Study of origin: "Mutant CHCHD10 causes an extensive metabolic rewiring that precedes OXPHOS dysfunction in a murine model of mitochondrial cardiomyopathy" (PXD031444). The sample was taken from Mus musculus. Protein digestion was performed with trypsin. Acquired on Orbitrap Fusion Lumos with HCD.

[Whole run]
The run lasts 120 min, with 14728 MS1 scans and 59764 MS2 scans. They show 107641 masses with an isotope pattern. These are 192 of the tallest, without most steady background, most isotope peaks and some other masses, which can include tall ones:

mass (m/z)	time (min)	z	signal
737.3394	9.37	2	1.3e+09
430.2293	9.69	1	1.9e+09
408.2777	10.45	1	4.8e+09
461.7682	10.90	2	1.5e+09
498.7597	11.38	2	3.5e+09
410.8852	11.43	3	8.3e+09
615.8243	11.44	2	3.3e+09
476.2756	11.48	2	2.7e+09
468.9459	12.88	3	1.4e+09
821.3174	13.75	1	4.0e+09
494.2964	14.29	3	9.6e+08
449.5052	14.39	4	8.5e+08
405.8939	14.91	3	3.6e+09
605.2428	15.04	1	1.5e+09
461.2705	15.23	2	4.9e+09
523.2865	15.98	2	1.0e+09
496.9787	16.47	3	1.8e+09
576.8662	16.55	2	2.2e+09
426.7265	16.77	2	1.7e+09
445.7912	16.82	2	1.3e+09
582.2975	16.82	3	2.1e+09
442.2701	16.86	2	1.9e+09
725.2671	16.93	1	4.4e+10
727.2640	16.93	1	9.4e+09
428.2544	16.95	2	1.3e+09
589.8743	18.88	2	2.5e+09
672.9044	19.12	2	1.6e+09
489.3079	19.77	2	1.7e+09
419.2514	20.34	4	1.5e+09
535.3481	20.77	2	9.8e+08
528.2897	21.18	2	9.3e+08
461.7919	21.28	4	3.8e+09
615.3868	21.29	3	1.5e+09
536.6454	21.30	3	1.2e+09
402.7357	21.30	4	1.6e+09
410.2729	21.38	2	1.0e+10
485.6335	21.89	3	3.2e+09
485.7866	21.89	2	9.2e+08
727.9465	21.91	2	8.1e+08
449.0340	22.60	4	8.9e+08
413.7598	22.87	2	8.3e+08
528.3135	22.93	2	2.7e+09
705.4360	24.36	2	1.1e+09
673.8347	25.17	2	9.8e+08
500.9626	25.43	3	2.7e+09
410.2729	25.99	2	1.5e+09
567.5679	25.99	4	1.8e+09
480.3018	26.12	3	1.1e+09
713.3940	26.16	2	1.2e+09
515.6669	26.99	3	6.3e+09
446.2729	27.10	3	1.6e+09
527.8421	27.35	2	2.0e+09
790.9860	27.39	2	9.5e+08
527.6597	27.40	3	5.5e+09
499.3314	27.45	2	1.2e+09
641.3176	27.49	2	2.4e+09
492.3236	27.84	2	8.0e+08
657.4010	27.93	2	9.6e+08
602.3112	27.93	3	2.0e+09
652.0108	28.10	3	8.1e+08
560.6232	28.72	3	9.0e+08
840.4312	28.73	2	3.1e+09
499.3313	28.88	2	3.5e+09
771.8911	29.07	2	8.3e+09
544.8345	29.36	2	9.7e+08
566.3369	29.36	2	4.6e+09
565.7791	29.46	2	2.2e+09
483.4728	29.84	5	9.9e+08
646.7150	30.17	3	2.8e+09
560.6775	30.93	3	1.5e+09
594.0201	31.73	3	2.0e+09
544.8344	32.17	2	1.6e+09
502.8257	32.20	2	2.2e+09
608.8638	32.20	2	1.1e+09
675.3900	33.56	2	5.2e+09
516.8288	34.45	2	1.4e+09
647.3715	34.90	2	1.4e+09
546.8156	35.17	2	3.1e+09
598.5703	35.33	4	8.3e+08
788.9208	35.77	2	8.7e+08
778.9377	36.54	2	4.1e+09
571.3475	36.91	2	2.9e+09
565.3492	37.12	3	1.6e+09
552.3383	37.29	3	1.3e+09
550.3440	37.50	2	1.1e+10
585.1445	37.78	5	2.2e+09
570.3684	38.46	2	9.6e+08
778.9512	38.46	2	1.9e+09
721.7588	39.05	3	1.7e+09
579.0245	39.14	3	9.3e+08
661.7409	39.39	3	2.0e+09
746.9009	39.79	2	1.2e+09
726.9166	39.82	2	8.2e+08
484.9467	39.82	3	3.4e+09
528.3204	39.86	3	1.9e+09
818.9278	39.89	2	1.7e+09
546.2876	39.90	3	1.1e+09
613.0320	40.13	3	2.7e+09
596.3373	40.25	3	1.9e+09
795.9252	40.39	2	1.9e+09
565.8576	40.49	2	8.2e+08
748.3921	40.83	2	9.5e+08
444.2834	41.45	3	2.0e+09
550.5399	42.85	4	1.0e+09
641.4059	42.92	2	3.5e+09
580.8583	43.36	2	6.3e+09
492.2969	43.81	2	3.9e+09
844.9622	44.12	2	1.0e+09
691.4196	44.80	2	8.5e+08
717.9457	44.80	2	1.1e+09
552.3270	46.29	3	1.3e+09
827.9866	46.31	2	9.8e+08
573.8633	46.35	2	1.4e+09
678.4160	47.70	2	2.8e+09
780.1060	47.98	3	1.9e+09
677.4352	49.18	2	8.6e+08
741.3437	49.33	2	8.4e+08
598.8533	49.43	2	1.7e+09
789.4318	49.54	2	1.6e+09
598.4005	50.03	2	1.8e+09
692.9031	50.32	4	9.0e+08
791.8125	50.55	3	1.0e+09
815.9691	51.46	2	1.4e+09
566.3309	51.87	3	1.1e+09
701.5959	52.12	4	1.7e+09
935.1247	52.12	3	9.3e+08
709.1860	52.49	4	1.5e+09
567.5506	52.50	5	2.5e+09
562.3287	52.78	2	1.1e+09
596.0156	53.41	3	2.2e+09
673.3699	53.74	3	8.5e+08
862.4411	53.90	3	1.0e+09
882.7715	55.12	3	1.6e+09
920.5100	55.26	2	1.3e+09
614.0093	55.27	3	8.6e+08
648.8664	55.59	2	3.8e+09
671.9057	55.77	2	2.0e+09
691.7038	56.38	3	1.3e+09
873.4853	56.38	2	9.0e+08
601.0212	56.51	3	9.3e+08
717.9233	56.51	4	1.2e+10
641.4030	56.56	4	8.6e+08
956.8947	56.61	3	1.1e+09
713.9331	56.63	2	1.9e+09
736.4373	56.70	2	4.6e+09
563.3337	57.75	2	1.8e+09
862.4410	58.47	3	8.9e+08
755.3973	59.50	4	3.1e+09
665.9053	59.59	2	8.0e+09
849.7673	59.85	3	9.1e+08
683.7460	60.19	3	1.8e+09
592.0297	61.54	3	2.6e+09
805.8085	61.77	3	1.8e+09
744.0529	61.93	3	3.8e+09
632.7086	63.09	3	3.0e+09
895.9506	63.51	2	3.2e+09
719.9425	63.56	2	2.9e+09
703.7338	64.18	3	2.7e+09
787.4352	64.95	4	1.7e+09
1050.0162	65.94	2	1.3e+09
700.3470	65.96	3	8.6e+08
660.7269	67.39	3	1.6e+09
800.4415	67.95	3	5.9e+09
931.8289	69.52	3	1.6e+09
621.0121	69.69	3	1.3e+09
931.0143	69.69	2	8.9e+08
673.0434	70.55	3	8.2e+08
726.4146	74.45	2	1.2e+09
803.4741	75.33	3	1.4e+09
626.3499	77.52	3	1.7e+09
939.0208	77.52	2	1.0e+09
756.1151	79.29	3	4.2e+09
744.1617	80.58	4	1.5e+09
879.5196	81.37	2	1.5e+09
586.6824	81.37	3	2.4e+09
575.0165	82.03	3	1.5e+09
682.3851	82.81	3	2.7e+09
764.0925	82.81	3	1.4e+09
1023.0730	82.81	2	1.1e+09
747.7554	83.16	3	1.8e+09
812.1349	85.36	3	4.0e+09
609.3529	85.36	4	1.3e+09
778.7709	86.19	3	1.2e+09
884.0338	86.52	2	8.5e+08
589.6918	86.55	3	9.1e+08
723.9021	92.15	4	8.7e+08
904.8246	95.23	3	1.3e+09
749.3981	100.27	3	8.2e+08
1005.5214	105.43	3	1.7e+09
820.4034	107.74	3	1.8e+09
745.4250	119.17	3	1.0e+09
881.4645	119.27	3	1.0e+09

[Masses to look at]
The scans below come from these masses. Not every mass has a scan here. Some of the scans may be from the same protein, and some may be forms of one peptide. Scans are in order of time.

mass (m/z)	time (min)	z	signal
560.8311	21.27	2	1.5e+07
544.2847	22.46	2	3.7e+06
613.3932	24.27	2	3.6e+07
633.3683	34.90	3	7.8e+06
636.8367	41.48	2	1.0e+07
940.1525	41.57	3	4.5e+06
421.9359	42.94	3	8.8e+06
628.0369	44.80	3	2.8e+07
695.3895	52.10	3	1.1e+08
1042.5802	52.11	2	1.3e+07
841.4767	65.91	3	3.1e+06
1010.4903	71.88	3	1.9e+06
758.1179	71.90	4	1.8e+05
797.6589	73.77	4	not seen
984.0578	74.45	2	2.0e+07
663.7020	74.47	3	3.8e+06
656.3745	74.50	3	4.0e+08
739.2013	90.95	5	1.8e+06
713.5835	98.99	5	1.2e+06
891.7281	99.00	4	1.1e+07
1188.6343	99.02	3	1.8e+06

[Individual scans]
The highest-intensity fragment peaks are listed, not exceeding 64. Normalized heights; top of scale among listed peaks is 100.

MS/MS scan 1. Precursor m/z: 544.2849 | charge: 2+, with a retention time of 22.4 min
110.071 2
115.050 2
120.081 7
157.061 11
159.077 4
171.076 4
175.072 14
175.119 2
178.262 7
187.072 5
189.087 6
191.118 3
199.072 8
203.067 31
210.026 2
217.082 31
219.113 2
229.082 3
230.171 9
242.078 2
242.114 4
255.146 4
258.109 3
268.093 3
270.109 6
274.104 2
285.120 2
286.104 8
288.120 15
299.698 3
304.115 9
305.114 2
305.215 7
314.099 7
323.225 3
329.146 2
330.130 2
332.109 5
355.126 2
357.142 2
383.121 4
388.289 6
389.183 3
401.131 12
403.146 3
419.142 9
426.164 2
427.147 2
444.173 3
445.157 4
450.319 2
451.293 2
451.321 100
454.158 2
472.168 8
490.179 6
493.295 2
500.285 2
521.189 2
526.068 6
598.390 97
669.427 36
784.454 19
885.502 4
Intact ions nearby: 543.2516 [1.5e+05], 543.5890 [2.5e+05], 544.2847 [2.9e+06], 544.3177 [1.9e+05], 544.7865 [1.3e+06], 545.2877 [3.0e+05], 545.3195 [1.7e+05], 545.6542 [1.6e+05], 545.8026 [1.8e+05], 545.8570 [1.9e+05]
Peaks accounted for: 451.321 y1 | 598.390 y2 | 669.427 y3 | 784.454 y4 | 885.502 y5 | 203.067 b2 | 304.115 b3 | 419.142 b4 | 490.179 b5 | 286.104 b3-H2O | 401.131 b4-H2O | 472.168 b5-H2O | 175.072 a2 | 159.077 internal DA-CO | 187.072 internal DA | 189.087 internal DT-CO | 191.118 internal AF-CO | 199.072 internal DT-H2O | 217.082 internal DT | 219.113 internal AF | 270.109 internal TDA-H2O | 288.120 internal TDA | 314.099 internal DTD-H2O | 332.109 internal DTD | 403.146 internal DTDA | 120.081 Imm-F | 305.215 tag ion
Candidate peptides:
- SDTDAFK[TMTpro]	95%
From: Carnitine O-palmitoyltransferase 2, mitochondrial (Cpt2, P52825)

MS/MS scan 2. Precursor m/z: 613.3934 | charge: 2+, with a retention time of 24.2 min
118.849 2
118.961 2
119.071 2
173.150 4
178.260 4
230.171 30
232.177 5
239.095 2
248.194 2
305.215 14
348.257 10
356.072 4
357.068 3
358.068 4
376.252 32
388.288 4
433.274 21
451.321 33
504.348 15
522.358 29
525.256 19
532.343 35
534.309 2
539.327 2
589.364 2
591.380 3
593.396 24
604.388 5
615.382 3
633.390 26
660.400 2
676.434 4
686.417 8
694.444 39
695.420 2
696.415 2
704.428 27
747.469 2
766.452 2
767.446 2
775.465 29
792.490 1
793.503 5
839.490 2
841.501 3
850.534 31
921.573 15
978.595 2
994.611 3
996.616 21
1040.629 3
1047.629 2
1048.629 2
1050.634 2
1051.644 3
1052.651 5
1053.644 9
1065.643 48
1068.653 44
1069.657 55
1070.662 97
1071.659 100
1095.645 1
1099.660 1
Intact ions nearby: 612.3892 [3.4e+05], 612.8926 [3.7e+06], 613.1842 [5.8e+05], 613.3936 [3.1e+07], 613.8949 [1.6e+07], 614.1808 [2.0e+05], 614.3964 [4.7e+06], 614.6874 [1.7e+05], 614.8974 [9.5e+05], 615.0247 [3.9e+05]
Peaks accounted for: 451.321 y1 | 522.358 y2 | 593.396 y3 | 694.444 y4 | 850.534 y6 | 376.252 b1 | 433.274 b2 | 532.343 b3 | 633.390 b4 | 704.428 b5 | 775.465 b6 | 676.434 y4-H2O | 615.382 b4-H2O | 686.417 b5-H2O | 348.257 a1 | 504.348 a3 | 747.469 a6 | 604.388 precursor-H2O^2 | 305.215 tag ion
Candidate peptides:
- [TMTpro]-AGVTAAK[TMTpro]	99%
From: Carnitine O-palmitoyltransferase 2, mitochondrial (Cpt2, P52825)

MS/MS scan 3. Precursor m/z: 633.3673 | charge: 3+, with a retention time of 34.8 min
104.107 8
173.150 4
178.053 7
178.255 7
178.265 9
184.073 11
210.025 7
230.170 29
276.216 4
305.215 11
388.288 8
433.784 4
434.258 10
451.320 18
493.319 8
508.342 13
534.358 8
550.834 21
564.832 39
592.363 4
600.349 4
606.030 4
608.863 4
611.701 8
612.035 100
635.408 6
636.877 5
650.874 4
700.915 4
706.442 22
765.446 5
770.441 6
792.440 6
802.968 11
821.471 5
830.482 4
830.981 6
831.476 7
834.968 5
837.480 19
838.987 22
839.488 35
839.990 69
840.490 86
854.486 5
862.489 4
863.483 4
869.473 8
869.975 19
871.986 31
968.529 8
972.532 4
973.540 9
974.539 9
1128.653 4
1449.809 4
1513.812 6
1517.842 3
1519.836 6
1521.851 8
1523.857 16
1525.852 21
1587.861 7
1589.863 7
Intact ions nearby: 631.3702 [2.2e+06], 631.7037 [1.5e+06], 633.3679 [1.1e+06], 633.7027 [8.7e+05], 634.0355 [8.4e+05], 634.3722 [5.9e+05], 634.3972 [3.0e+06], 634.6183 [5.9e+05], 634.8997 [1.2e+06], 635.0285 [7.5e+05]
Peaks accounted for: 451.320 y1 | 770.441 y4 | 434.258 b1 | 433.784 b2^2 | 1128.653 b4 | 564.832 b4^2 | 600.349 b5^2 | 650.874 b6^2 | 534.358 y2-CH4SO | 635.408 y3-CH4SO | 706.442 y4-CH4SO | 821.471 y5-CH4SO | 612.035 precursor-CH4SO^3 | 305.215 tag ion
Candidate peptides:
- [TMTpro]-EK[TMTpro]FDATM[Oxidation]K[TMTpro]	90%
From: Carnitine O-palmitoyltransferase 2, mitochondrial (Cpt2, P52825)

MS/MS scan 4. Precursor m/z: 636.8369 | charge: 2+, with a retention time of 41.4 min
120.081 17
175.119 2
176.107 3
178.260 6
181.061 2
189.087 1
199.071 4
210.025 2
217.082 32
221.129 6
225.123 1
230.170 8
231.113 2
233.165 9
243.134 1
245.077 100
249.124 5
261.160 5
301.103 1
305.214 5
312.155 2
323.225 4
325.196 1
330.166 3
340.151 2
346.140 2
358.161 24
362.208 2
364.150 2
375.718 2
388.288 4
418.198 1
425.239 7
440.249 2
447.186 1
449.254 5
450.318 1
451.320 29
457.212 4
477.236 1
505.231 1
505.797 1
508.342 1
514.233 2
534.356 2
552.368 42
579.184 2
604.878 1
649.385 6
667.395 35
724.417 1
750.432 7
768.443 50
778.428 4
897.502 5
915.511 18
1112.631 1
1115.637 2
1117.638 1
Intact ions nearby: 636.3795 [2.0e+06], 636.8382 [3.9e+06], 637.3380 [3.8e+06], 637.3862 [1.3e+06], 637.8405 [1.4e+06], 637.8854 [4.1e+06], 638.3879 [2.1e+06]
Peaks accounted for: 451.320 y1 | 552.368 y2 | 667.395 y3 | 768.443 y4 | 915.511 y5 | 245.077 b2 | 358.161 b3 | 505.231 b4 | 534.356 y2-H2O | 649.385 y3-H2O | 750.432 y4-H2O | 375.718 y4-H2O^2 | 897.502 y5-H2O | 449.254 y5-H2O^2 | 505.797 y6-H2O^2 | 340.151 b3-H2O | 217.082 a2 | 330.166 a3 | 477.236 a4 | 221.129 internal FT-CO | 225.123 internal EL-H2O | 231.113 internal FT-H2O | 233.165 internal LF-CO | 243.134 internal EL | 249.124 internal FT | 261.160 internal LF | 346.140 internal FTD-H2O | 362.208 internal LFT | 364.150 internal FTD | 120.081 Imm-F | 305.214 tag ion
Candidate peptides:
- DELFTDTK[TMTpro]	99%
From: Carnitine O-palmitoyltransferase 2, mitochondrial (Cpt2, P52825)

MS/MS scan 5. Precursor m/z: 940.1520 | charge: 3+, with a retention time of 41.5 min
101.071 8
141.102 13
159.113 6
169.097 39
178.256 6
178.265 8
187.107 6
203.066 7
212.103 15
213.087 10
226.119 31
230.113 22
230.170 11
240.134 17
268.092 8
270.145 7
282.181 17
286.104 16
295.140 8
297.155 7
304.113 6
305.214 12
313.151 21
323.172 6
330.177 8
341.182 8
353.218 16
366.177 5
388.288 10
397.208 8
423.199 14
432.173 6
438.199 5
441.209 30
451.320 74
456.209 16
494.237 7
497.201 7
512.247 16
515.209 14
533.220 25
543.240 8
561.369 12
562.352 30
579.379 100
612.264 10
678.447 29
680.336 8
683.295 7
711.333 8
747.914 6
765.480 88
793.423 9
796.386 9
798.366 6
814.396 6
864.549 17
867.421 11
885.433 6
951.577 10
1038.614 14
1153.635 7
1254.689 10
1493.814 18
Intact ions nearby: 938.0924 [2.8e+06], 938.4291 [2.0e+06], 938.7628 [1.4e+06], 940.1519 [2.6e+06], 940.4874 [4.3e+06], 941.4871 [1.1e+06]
Peaks accounted for: 451.320 y1 | 579.379 y2 | 678.447 y3 | 765.480 y4 | 864.549 y5 | 951.577 y6 | 1038.614 y7 | 1153.635 y8 | 1254.689 y9 | 1493.814 y12 | 203.066 b2 | 304.113 b3 | 432.173 b4 | 533.220 b5 | 814.396 b8 | 885.433 b9 | 561.369 y2-H2O | 562.352 y2-NH3 | 286.104 b3-H2O | 515.209 b5-H2O | 612.264 b6-H2O | 683.295 b7-H2O | 796.386 b8-H2O | 867.421 b9-H2O | 141.102 internal PA-CO | 159.113 internal SV-CO | 169.097 internal PA | 187.107 internal SV | 212.103 internal TQ-H2O | 226.119 internal PQ | 230.113 internal TQ | 240.134 internal PAA | 270.145 internal TPA | 282.181 internal PAI | 295.140 internal PQS-H2O | 297.155 internal APQ | 313.151 internal PQS | 341.182 internal PAAT | 353.218 internal PAIA | 441.209 internal PQSQ | 456.209 internal PAATD | 543.240 internal PAATDS | 101.071 Imm-Q | 305.214 tag ion
Candidate peptides:
- DSTQTPAIAPQSQPAATDSSVSVQK[TMTpro]	99%
From: Carnitine O-palmitoyltransferase 2, mitochondrial (Cpt2, P52825)

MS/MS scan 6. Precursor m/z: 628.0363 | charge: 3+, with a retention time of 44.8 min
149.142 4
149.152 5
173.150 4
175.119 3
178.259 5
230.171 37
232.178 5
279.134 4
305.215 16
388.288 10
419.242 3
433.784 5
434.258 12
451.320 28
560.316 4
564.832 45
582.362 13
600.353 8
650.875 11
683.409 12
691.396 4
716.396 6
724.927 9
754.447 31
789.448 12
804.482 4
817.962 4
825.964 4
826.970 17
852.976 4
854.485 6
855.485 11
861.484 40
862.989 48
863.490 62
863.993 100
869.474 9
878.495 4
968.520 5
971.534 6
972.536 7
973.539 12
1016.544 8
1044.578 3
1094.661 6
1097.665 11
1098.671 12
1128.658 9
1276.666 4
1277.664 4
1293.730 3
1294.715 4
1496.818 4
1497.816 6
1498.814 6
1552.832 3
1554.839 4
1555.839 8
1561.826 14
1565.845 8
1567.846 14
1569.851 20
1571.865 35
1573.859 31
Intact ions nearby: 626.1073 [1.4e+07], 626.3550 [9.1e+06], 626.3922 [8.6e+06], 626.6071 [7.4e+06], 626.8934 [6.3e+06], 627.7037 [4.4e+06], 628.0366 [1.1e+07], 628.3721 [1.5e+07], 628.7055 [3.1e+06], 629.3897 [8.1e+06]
Against scan 3, this peptide measures about 15.99 Da lighter. Shared peaks include scan 3's b1, b2^2, b4, b4^2, b5^2, b6^2 and y1. Shifted by that mass: scan 3's y4 to 754.447.
Peaks accounted for: 451.320 y1 | 582.362 y2 | 683.409 y3 | 754.447 y4 | 869.474 y5 | 1016.544 y6 | 724.927 y7^2 | 434.258 b1 | 433.784 b2^2 | 1128.658 b4 | 564.832 b4^2 | 600.353 b5^2 | 650.875 b6^2 | 716.396 b7^2 | 305.215 tag ion
Candidate peptides:
- [TMTpro]-EK[TMTpro]FDATMK[TMTpro]	99%
From: Carnitine O-palmitoyltransferase 2, mitochondrial (Cpt2, P52825)

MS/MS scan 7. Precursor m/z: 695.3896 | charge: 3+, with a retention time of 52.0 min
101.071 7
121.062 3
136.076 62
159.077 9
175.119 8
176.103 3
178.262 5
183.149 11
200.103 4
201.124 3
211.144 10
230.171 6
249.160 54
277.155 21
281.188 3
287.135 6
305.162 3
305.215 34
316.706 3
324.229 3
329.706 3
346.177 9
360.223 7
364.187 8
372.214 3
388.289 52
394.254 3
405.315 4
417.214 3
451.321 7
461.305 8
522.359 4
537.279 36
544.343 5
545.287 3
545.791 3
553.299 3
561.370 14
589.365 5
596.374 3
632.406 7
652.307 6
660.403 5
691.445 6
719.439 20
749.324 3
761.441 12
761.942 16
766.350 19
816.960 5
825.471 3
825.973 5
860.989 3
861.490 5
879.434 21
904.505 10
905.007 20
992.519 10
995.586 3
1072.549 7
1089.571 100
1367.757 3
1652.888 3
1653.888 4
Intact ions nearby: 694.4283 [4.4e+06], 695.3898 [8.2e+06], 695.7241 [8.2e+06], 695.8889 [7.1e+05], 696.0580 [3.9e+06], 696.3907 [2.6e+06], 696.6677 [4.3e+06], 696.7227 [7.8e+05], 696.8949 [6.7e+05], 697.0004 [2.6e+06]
Peaks accounted for: 175.119 y1 | 537.279 y4 | 652.307 y5 | 766.350 y6 | 879.434 y7 | 992.519 y8 | 1089.571 y9 | 545.287 y9^2 | 761.441 y10^2 | 825.471 y11^2 | 860.989 y12^2 | 904.505 y13^2 | 277.155 b2 | 364.187 b3 | 995.586 b6 | 305.162 y2-NH3 | 749.324 y6-NH3 | 1072.549 y9-NH3 | 816.960 y11-NH3^2 | 346.177 b3-H2O | 417.214 b4-H2O | 249.160 a2 | 159.077 internal SA | 183.149 internal PL-CO | 200.103 internal AQ | 201.124 internal LS | 211.144 internal PL | 287.135 internal SAQ | 324.229 internal PLL | 553.299 internal PLLND | 561.370 internal QK[TMTpro] | 632.406 internal AQK[TMTpro] | 719.439 internal SAQK[TMTpro] | 101.071 Imm-Q | 136.076 Imm-Y | 305.215 tag ion | 545.791 y9^2 isotope | 761.942 y10^2 isotope | 825.973 y11^2 isotope | 861.490 y12^2 isotope | 905.007 y13^2 isotope
Candidate peptides:
- YLSAQK[TMTpro]PLLNDSQFR	99%
From: Carnitine O-palmitoyltransferase 2, mitochondrial (Cpt2, P52825)

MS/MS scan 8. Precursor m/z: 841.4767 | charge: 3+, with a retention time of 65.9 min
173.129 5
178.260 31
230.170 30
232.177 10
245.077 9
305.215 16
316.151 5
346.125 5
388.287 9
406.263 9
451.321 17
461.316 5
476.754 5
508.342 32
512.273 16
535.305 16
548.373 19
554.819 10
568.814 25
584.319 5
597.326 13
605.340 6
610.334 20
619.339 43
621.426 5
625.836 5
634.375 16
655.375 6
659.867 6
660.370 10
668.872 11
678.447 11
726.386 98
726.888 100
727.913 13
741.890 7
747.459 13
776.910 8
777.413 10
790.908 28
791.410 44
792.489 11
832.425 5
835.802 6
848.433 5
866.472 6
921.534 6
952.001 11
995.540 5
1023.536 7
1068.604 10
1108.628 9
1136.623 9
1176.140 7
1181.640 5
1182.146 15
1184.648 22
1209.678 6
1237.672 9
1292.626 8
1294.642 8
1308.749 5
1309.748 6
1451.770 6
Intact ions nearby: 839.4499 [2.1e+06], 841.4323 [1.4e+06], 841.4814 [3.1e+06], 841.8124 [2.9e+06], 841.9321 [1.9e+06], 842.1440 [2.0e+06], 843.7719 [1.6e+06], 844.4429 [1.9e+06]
Peaks accounted for: 451.321 y1 | 508.342 y2 | 621.426 y3 | 678.447 y4 | 792.489 y5 | 921.534 y6 | 1068.604 y7 | 406.263 b1 | 535.305 b2 | 634.375 b3 | 747.459 b4 | 727.913 b7^2 | 835.802 precursor-NH3^3 | 305.215 tag ion
Candidate peptides:
- [TMTpro]-TEVLC[Carbamidomethyl]K[TMTpro]DFENGIGK[TMTpro]	99%
From: Carnitine O-palmitoyltransferase 2, mitochondrial (Cpt2, P52825)

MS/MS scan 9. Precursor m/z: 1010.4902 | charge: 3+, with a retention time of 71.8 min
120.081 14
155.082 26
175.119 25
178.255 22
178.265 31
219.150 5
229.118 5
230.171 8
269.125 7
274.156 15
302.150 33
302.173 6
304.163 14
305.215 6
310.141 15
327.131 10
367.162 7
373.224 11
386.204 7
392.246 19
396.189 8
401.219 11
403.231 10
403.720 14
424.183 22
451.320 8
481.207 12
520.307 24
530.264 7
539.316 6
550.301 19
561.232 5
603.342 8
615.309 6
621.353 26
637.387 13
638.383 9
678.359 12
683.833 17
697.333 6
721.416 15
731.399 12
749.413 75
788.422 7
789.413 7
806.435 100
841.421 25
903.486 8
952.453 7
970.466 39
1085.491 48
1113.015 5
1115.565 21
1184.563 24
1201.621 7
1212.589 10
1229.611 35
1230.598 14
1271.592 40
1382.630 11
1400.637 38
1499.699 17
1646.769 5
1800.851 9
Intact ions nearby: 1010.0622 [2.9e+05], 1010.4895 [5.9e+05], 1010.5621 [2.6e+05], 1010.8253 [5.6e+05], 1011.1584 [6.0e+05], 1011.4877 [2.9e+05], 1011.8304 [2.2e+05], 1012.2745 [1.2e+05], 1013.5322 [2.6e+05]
Peaks accounted for: 175.119 y1 | 304.163 y2 | 403.231 y3 | 550.301 y4 | 678.359 y5 | 841.421 y6 | 970.466 y7 | 1085.491 y8 | 1184.563 y9 | 1271.592 y10 | 1400.637 y11 | 1499.699 y12 | 1646.769 y13 | 1800.851 y15 | 392.246 b1 | 520.307 b2 | 621.353 b3 | 749.413 b4 | 806.435 b5 | 903.486 b6 | 1115.565 b8 | 1229.611 b9 | 386.204 y3-NH3 | 952.453 y7-H2O | 1382.630 y11-H2O | 603.342 b3-H2O | 731.399 b4-H2O | 788.422 b5-H2O | 789.413 b5-NH3 | 1212.589 b9-NH3 | 721.416 a4 | 1201.621 a9 | 155.082 internal GP | 229.118 internal VE | 269.125 internal NPG | 302.150 internal PGF | 310.141 internal PPD | 327.131 internal PDN | 367.162 internal GPPD | 401.219 internal PGFV | 424.183 internal PPDN | 481.207 internal PDNPG | 530.264 internal PGFVE | 120.081 Imm-F | 305.215 tag ion
Candidate peptides:
- [TMTpro]-SQTQGPPDNPGFVESVDEYQFVER	99%
From: Large ribosomal subunit protein mL49 (Mrpl49, Q9CQ40)

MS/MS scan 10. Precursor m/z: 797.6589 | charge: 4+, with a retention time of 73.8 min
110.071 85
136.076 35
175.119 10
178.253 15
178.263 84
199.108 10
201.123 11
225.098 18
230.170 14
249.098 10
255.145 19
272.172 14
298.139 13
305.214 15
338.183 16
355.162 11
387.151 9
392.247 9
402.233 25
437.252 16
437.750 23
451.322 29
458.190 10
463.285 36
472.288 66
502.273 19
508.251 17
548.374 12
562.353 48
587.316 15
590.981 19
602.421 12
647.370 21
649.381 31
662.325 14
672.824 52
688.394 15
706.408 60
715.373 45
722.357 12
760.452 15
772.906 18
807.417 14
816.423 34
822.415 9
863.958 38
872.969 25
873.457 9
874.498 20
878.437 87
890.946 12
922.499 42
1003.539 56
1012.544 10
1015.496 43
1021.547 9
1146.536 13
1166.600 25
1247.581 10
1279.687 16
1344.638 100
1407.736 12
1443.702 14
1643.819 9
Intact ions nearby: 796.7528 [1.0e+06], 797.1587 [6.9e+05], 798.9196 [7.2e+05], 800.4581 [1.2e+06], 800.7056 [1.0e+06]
Peaks accounted for: 175.119 y1 | 272.172 y2 | 472.288 y4 | 587.316 y5 | 715.373 y6 | 878.437 y7 | 1015.496 y8 | 508.251 y8^2 | 1146.536 y9 | 1247.581 y10 | 1344.638 y11 | 672.824 y11^2 | 1443.702 y12 | 722.357 y12^2 | 1643.819 y14 | 822.415 y14^2 | 890.946 y15^2 | 392.247 b1 | 463.285 b2 | 562.353 b3 | 649.381 b4 | 706.408 b5 | 874.498 b7 | 1003.539 b8 | 1166.600 b9 | 1279.687 b10 | 1407.736 b11 | 772.906 b12^2 | 816.423 b13^2 | 872.969 b14^2 | 922.499 b15^2 | 1021.547 b17^2 | 255.145 y2-NH3 | 688.394 b5-H2O | 807.417 b13-H2O^2 | 863.958 b14-H2O^2 | 1012.544 b17-H2O^2 | 199.108 internal PT | 201.123 internal SI | 225.098 internal HS | 298.139 internal PAE | 338.183 internal HSI | 355.162 internal GPAE | 437.252 internal HSIV | 110.071 Imm-H | 136.076 Imm-Y | 305.214 tag ion
Candidate peptides:
- [TMTpro]-SAVSGPAEYLQHSIVPTMHYQDSLPR	99%
From: Carnitine O-palmitoyltransferase 2, mitochondrial (Cpt2, P52825)

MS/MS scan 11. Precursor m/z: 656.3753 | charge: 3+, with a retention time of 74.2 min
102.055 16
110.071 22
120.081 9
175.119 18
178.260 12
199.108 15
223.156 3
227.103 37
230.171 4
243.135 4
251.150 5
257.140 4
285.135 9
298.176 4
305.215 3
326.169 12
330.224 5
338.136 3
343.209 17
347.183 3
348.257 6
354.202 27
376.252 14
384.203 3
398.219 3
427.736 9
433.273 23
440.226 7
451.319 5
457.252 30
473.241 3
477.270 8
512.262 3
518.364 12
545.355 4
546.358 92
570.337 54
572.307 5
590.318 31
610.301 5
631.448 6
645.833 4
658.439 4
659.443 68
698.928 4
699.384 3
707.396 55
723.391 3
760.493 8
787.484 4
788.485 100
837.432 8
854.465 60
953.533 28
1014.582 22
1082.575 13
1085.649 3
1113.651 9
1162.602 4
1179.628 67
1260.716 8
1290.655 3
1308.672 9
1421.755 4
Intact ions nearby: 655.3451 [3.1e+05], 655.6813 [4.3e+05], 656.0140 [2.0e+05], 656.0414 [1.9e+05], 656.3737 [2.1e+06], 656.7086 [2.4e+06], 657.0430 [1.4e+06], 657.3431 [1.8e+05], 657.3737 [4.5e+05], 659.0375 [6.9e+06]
Peaks accounted for: 175.119 y1 | 343.209 y3 | 457.252 y4 | 570.337 y5 | 707.396 y6 | 354.202 y6^2 | 854.465 y7 | 427.736 y7^2 | 953.533 y8 | 477.270 y8^2 | 1082.575 y9 | 1179.628 y10 | 590.318 y10^2 | 1308.672 y11 | 1421.755 y12 | 376.252 b1 | 433.273 b2 | 546.358 b3 | 659.443 b4 | 788.485 b5 | 1014.582 b7 | 1113.651 b8 | 1260.716 b9 | 440.226 y4-NH3 | 837.432 y7-NH3 | 1162.602 y10-NH3 | 1290.655 y11-H2O | 645.833 y11-H2O^2 | 348.257 a1 | 518.364 a3 | 631.448 a4 | 760.493 a5 | 1085.649 a8 | 199.108 internal EP-CO | 223.156 internal HL-CO | 227.103 internal EP | 243.135 internal LE | 251.150 internal HL | 257.140 internal FH-CO | 285.135 internal FH | 326.169 internal PEV | 384.203 internal VFH | 398.219 internal FHL | 473.241 internal PEVF | 512.262 internal FHLN | 610.301 internal PEVFH | 102.055 Imm-E | 110.071 Imm-H | 120.081 Imm-F | 305.215 tag ion
Candidate peptides:
- [TMTpro]-AGLLEPEVFHLNPAR	99%
From: Carnitine O-palmitoyltransferase 2, mitochondrial (Cpt2, P52825)

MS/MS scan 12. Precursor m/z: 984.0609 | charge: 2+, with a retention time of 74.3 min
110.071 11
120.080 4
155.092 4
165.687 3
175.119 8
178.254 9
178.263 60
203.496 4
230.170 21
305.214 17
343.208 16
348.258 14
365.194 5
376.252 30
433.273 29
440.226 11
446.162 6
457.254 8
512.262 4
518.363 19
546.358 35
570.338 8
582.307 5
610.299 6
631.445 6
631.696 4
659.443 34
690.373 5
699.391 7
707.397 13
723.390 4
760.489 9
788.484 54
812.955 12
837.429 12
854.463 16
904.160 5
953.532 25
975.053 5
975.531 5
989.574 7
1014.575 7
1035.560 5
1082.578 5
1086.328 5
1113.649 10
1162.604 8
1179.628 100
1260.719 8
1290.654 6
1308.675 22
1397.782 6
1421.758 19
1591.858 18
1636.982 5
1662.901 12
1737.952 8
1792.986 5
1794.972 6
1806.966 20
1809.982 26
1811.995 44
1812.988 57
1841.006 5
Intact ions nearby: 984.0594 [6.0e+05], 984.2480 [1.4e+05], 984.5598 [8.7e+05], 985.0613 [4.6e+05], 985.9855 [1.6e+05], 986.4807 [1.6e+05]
The same neutral mass as scan 11, in a different charge state and at about the same time. The peaks in common include that scan's y5, y6, y7, y8, y9, y10, y11 and y12.
Peaks accounted for: 175.119 y1 | 343.208 y3 | 457.254 y4 | 570.338 y5 | 707.397 y6 | 854.463 y7 | 953.532 y8 | 1082.578 y9 | 1179.628 y10 | 1308.675 y11 | 1421.758 y12 | 1591.858 y14 | 376.252 b1 | 433.273 b2 | 546.358 b3 | 659.443 b4 | 788.484 b5 | 1014.575 b7 | 1113.649 b8 | 1260.719 b9 | 1397.782 b10 | 699.391 b10^2 | 812.955 b12^2 | 1792.986 b14 | 440.226 y4-NH3 | 690.373 y6-NH3 | 837.429 y7-NH3 | 1162.604 y10-NH3 | 1290.654 y11-H2O | 348.258 a1 | 518.363 a3 | 631.445 a4 | 760.489 a5 | 975.053 precursor-H2O^2 | 365.194 internal HLN | 512.262 internal FHLN | 610.299 internal PEVFH | 110.071 Imm-H | 120.080 Imm-F | 305.214 tag ion
Candidate peptides:
- [TMTpro]-AGLLEPEVFHLNPAR	99%
From: Carnitine O-palmitoyltransferase 2, mitochondrial (Cpt2, P52825)

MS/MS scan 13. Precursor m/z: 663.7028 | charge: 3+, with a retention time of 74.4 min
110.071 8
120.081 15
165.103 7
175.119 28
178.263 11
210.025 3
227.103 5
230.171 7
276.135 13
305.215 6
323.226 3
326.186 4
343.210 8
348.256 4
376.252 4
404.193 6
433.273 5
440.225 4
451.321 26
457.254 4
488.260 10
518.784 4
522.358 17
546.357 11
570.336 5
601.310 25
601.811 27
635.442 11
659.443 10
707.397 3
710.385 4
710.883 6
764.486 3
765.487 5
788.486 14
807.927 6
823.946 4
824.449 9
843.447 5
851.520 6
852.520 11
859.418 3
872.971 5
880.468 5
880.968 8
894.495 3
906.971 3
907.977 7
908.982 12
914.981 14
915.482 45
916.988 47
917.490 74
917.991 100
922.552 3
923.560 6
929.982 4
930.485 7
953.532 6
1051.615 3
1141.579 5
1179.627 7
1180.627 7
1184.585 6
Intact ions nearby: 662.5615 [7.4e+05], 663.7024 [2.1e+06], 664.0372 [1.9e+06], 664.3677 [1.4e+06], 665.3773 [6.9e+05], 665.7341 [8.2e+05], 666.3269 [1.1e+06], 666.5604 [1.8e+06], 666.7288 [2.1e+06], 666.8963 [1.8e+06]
Against scan 12, the neutral mass is about 21.98 Da heavier. Shared peaks include scan 12's b4, y1, y3, y4, y5, y6, y8 and y10. Shifted by that mass, divided by the ion's charge: that scan's b10^2 to 710.385, b12^2 to 823.946.
Peaks accounted for: 175.119 y1 | 343.210 y3 | 457.254 y4 | 570.336 y5 | 707.397 y6 | 953.532 y8 | 1179.627 y10 | 376.252 b1 | 433.273 b2 | 546.357 b3 | 659.443 b4 | 710.385 b10^2 | 823.946 b12^2 | 326.186 y3-NH3 | 440.225 y4-NH3 | 348.256 a1 | 110.071 Imm-H | 120.081 Imm-F | 305.215 tag ion | 710.883 b10^2 isotope | 1180.627 y10 isotope
Candidate peptides:
- [TMTpro]-AGLLEPEVFHLNPAR with a sodium ion in place of a proton (+21.982 Da) (unlocalised)	90%
From: Carnitine O-palmitoyltransferase 2, mitochondrial (Cpt2, P52825)

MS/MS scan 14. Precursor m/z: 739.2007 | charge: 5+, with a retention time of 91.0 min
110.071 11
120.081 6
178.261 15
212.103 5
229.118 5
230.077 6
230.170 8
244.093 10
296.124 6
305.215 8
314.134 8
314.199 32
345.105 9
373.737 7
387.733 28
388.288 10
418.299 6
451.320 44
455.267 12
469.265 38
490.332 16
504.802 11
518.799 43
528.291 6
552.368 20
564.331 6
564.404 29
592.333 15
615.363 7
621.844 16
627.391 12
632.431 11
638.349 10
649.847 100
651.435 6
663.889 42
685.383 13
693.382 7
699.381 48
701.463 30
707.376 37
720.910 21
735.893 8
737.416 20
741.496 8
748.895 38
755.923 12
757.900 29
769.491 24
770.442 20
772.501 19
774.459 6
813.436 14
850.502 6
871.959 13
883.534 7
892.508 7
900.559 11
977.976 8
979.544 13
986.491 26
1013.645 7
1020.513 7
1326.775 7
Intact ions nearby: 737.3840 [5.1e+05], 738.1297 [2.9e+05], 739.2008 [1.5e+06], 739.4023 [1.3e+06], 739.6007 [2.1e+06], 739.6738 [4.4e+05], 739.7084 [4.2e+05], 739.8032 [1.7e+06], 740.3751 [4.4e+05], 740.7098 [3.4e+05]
Peaks accounted for: 451.320 y1 | 564.404 y2 | 701.463 y3 | 772.501 y4 | 900.559 y5 | 1013.645 y6 | 615.363 y8^2 | 1326.775 y9 | 663.889 y9^2 | 720.910 y10^2 | 770.442 y11^2 | 490.332 b2 | 627.391 b3 | 314.199 b3^2 | 774.459 b4 | 387.733 b4^2 | 469.265 b5^2 | 518.799 b6^2 | 592.333 b7^2 | 649.847 b8^2 | 699.381 b9^2 | 755.923 b10^2 | 813.436 b11^2 | 1020.513 b15^2 | 883.534 y5-NH3 | 212.103 internal NP | 229.118 internal LD | 244.093 internal DQ | 296.124 internal PSE-H2O | 314.134 internal PSE | 110.071 Imm-H | 120.081 Imm-F | 305.215 tag ion
Candidate peptides:
- [TMTpro]-KGHFYVFDVLDQDGNIVNPSEIQAHLK[TMTpro]	80%
- K[TMTpro]GHFYVFDVLDQDGNIVNPSEIQAHLK[TMTpro]	15%
From: Carnitine O-palmitoyltransferase 2, mitochondrial (Cpt2, P52825)

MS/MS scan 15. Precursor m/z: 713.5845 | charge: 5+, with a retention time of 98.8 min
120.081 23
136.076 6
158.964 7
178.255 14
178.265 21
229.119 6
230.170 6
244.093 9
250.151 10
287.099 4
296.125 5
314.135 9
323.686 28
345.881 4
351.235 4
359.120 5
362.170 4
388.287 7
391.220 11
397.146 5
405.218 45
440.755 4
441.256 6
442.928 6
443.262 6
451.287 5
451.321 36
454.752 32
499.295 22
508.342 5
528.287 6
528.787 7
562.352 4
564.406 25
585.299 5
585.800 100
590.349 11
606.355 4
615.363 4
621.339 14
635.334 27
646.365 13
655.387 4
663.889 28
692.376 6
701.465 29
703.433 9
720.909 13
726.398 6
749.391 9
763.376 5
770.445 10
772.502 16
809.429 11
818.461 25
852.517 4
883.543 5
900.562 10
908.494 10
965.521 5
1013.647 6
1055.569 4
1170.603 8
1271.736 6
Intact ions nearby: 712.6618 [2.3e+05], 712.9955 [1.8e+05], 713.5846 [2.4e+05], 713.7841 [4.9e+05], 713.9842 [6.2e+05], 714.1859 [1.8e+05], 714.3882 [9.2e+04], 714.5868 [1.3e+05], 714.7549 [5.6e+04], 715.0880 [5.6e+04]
Peaks accounted for: 451.321 y1 | 564.406 y2 | 701.465 y3 | 351.235 y3^2 | 772.502 y4 | 900.562 y5 | 1013.647 y6 | 615.363 y8^2 | 663.889 y9^2 | 442.928 y9^3 | 720.909 y10^2 | 770.445 y11^2 | 499.295 b2 | 250.151 b2^2 | 646.365 b3 | 323.686 b3^2 | 809.429 b4 | 405.218 b4^2 | 908.494 b5 | 454.752 b5^2 | 1055.569 b6 | 528.287 b6^2 | 1170.603 b7 | 585.800 b7^2 | 635.334 b8^2 | 749.391 b10^2 | 606.355 y8-H2O^2 | 229.119 internal LD | 244.093 internal DQ | 287.099 internal DGN | 296.125 internal PSE-H2O | 314.135 internal PSE | 359.120 internal DQD | 362.170 internal VFD | 120.081 Imm-F | 136.076 Imm-Y | 443.262 y9^3 isotope | 528.787 b6^2 isotope
Candidate peptides:
- [TMTpro]-GHFYVFDVLDQDGNIVNPSEIQAHLK[TMTpro]	99%
From: Carnitine O-palmitoyltransferase 2, mitochondrial (Cpt2, P52825)

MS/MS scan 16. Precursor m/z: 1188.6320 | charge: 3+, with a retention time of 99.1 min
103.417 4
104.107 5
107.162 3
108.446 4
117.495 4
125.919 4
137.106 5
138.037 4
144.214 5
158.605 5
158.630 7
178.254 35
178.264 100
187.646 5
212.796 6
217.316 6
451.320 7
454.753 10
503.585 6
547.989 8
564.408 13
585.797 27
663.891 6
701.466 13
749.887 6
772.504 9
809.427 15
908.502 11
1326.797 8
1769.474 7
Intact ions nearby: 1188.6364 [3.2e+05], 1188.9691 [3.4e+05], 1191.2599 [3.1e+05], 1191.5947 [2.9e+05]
The same neutral mass as scan 15, in a different charge state and at about the same time. Recurring here: that scan's b5, b5^2, b7^2, y1, y2, y3, y4 and y9^2.
Peaks accounted for: 451.320 y1 | 564.408 y2 | 701.466 y3 | 772.504 y4 | 1326.797 y9 | 663.891 y9^2 | 809.427 b4 | 908.502 b5 | 454.753 b5^2 | 585.797 b7^2
Candidate peptides:
- [TMTpro]-GHFYVFDVLDQDGNIVNPSEIQAHLK[TMTpro]	90%
From: Carnitine O-palmitoyltransferase 2, mitochondrial (Cpt2, P52825)

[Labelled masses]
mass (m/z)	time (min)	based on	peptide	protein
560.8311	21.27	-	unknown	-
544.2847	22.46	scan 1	SDTDAFK[TMTpro]	Cpt2
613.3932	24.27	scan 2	[TMTpro]-AGVTAAK[TMTpro]	Cpt2
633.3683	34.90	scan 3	[TMTpro]-EK[TMTpro]FDATM[Oxidation]K[TMTpro]	Cpt2
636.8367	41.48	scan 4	DELFTDTK[TMTpro]	Cpt2
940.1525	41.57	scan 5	DSTQTPAIAPQSQPAATDSSVSVQK[TMTpro]	Cpt2
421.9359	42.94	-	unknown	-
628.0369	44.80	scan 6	[TMTpro]-EK[TMTpro]FDATMK[TMTpro]	Cpt2
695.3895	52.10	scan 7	YLSAQK[TMTpro]PLLNDSQFR	Cpt2
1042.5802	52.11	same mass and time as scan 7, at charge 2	YLSAQK[TMTpro]PLLNDSQFR	Cpt2
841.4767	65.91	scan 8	[TMTpro]-TEVLC[Carbamidomethyl]K[TMTpro]DFENGIGK[TMTpro]	Cpt2
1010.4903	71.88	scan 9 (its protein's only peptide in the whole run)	[TMTpro]-SQTQGPPDNPGFVESVDEYQFVER	Mrpl49 (rests on one peptide)
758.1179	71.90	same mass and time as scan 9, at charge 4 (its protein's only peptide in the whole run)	[TMTpro]-SQTQGPPDNPGFVESVDEYQFVER	Mrpl49 (rests on one peptide)
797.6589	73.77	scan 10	[TMTpro]-SAVSGPAEYLQHSIVPTMHYQDSLPR	Cpt2
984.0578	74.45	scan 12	[TMTpro]-AGLLEPEVFHLNPAR	Cpt2
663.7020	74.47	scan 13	[TMTpro]-AGLLEPEVFHLNPAR + a sodium ion in place of a proton (+21.982 Da) (site open)	Cpt2
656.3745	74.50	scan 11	[TMTpro]-AGLLEPEVFHLNPAR	Cpt2
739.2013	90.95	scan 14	[TMTpro]-KGHFYVFDVLDQDGNIVNPSEIQAHLK[TMTpro] (site uncertain)	Cpt2
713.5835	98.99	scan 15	[TMTpro]-GHFYVFDVLDQDGNIVNPSEIQAHLK[TMTpro]	Cpt2
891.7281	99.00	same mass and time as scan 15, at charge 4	[TMTpro]-GHFYVFDVLDQDGNIVNPSEIQAHLK[TMTpro]	Cpt2
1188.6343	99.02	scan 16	[TMTpro]-GHFYVFDVLDQDGNIVNPSEIQAHLK[TMTpro]	Cpt2

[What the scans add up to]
- Scans 1, 2, 3, 4, 5, 6, 7, 8, 10, 11, 12, 13, 14, 15 and 16: 11 peptides of Carnitine O-palmitoyltransferase 2, mitochondrial (Cpt2, P52825). These scans cover residues 26-51, 64-78, 80-93, 168-189, 232-239, 248-274, 390-414 and 425-439 of its 658 residues.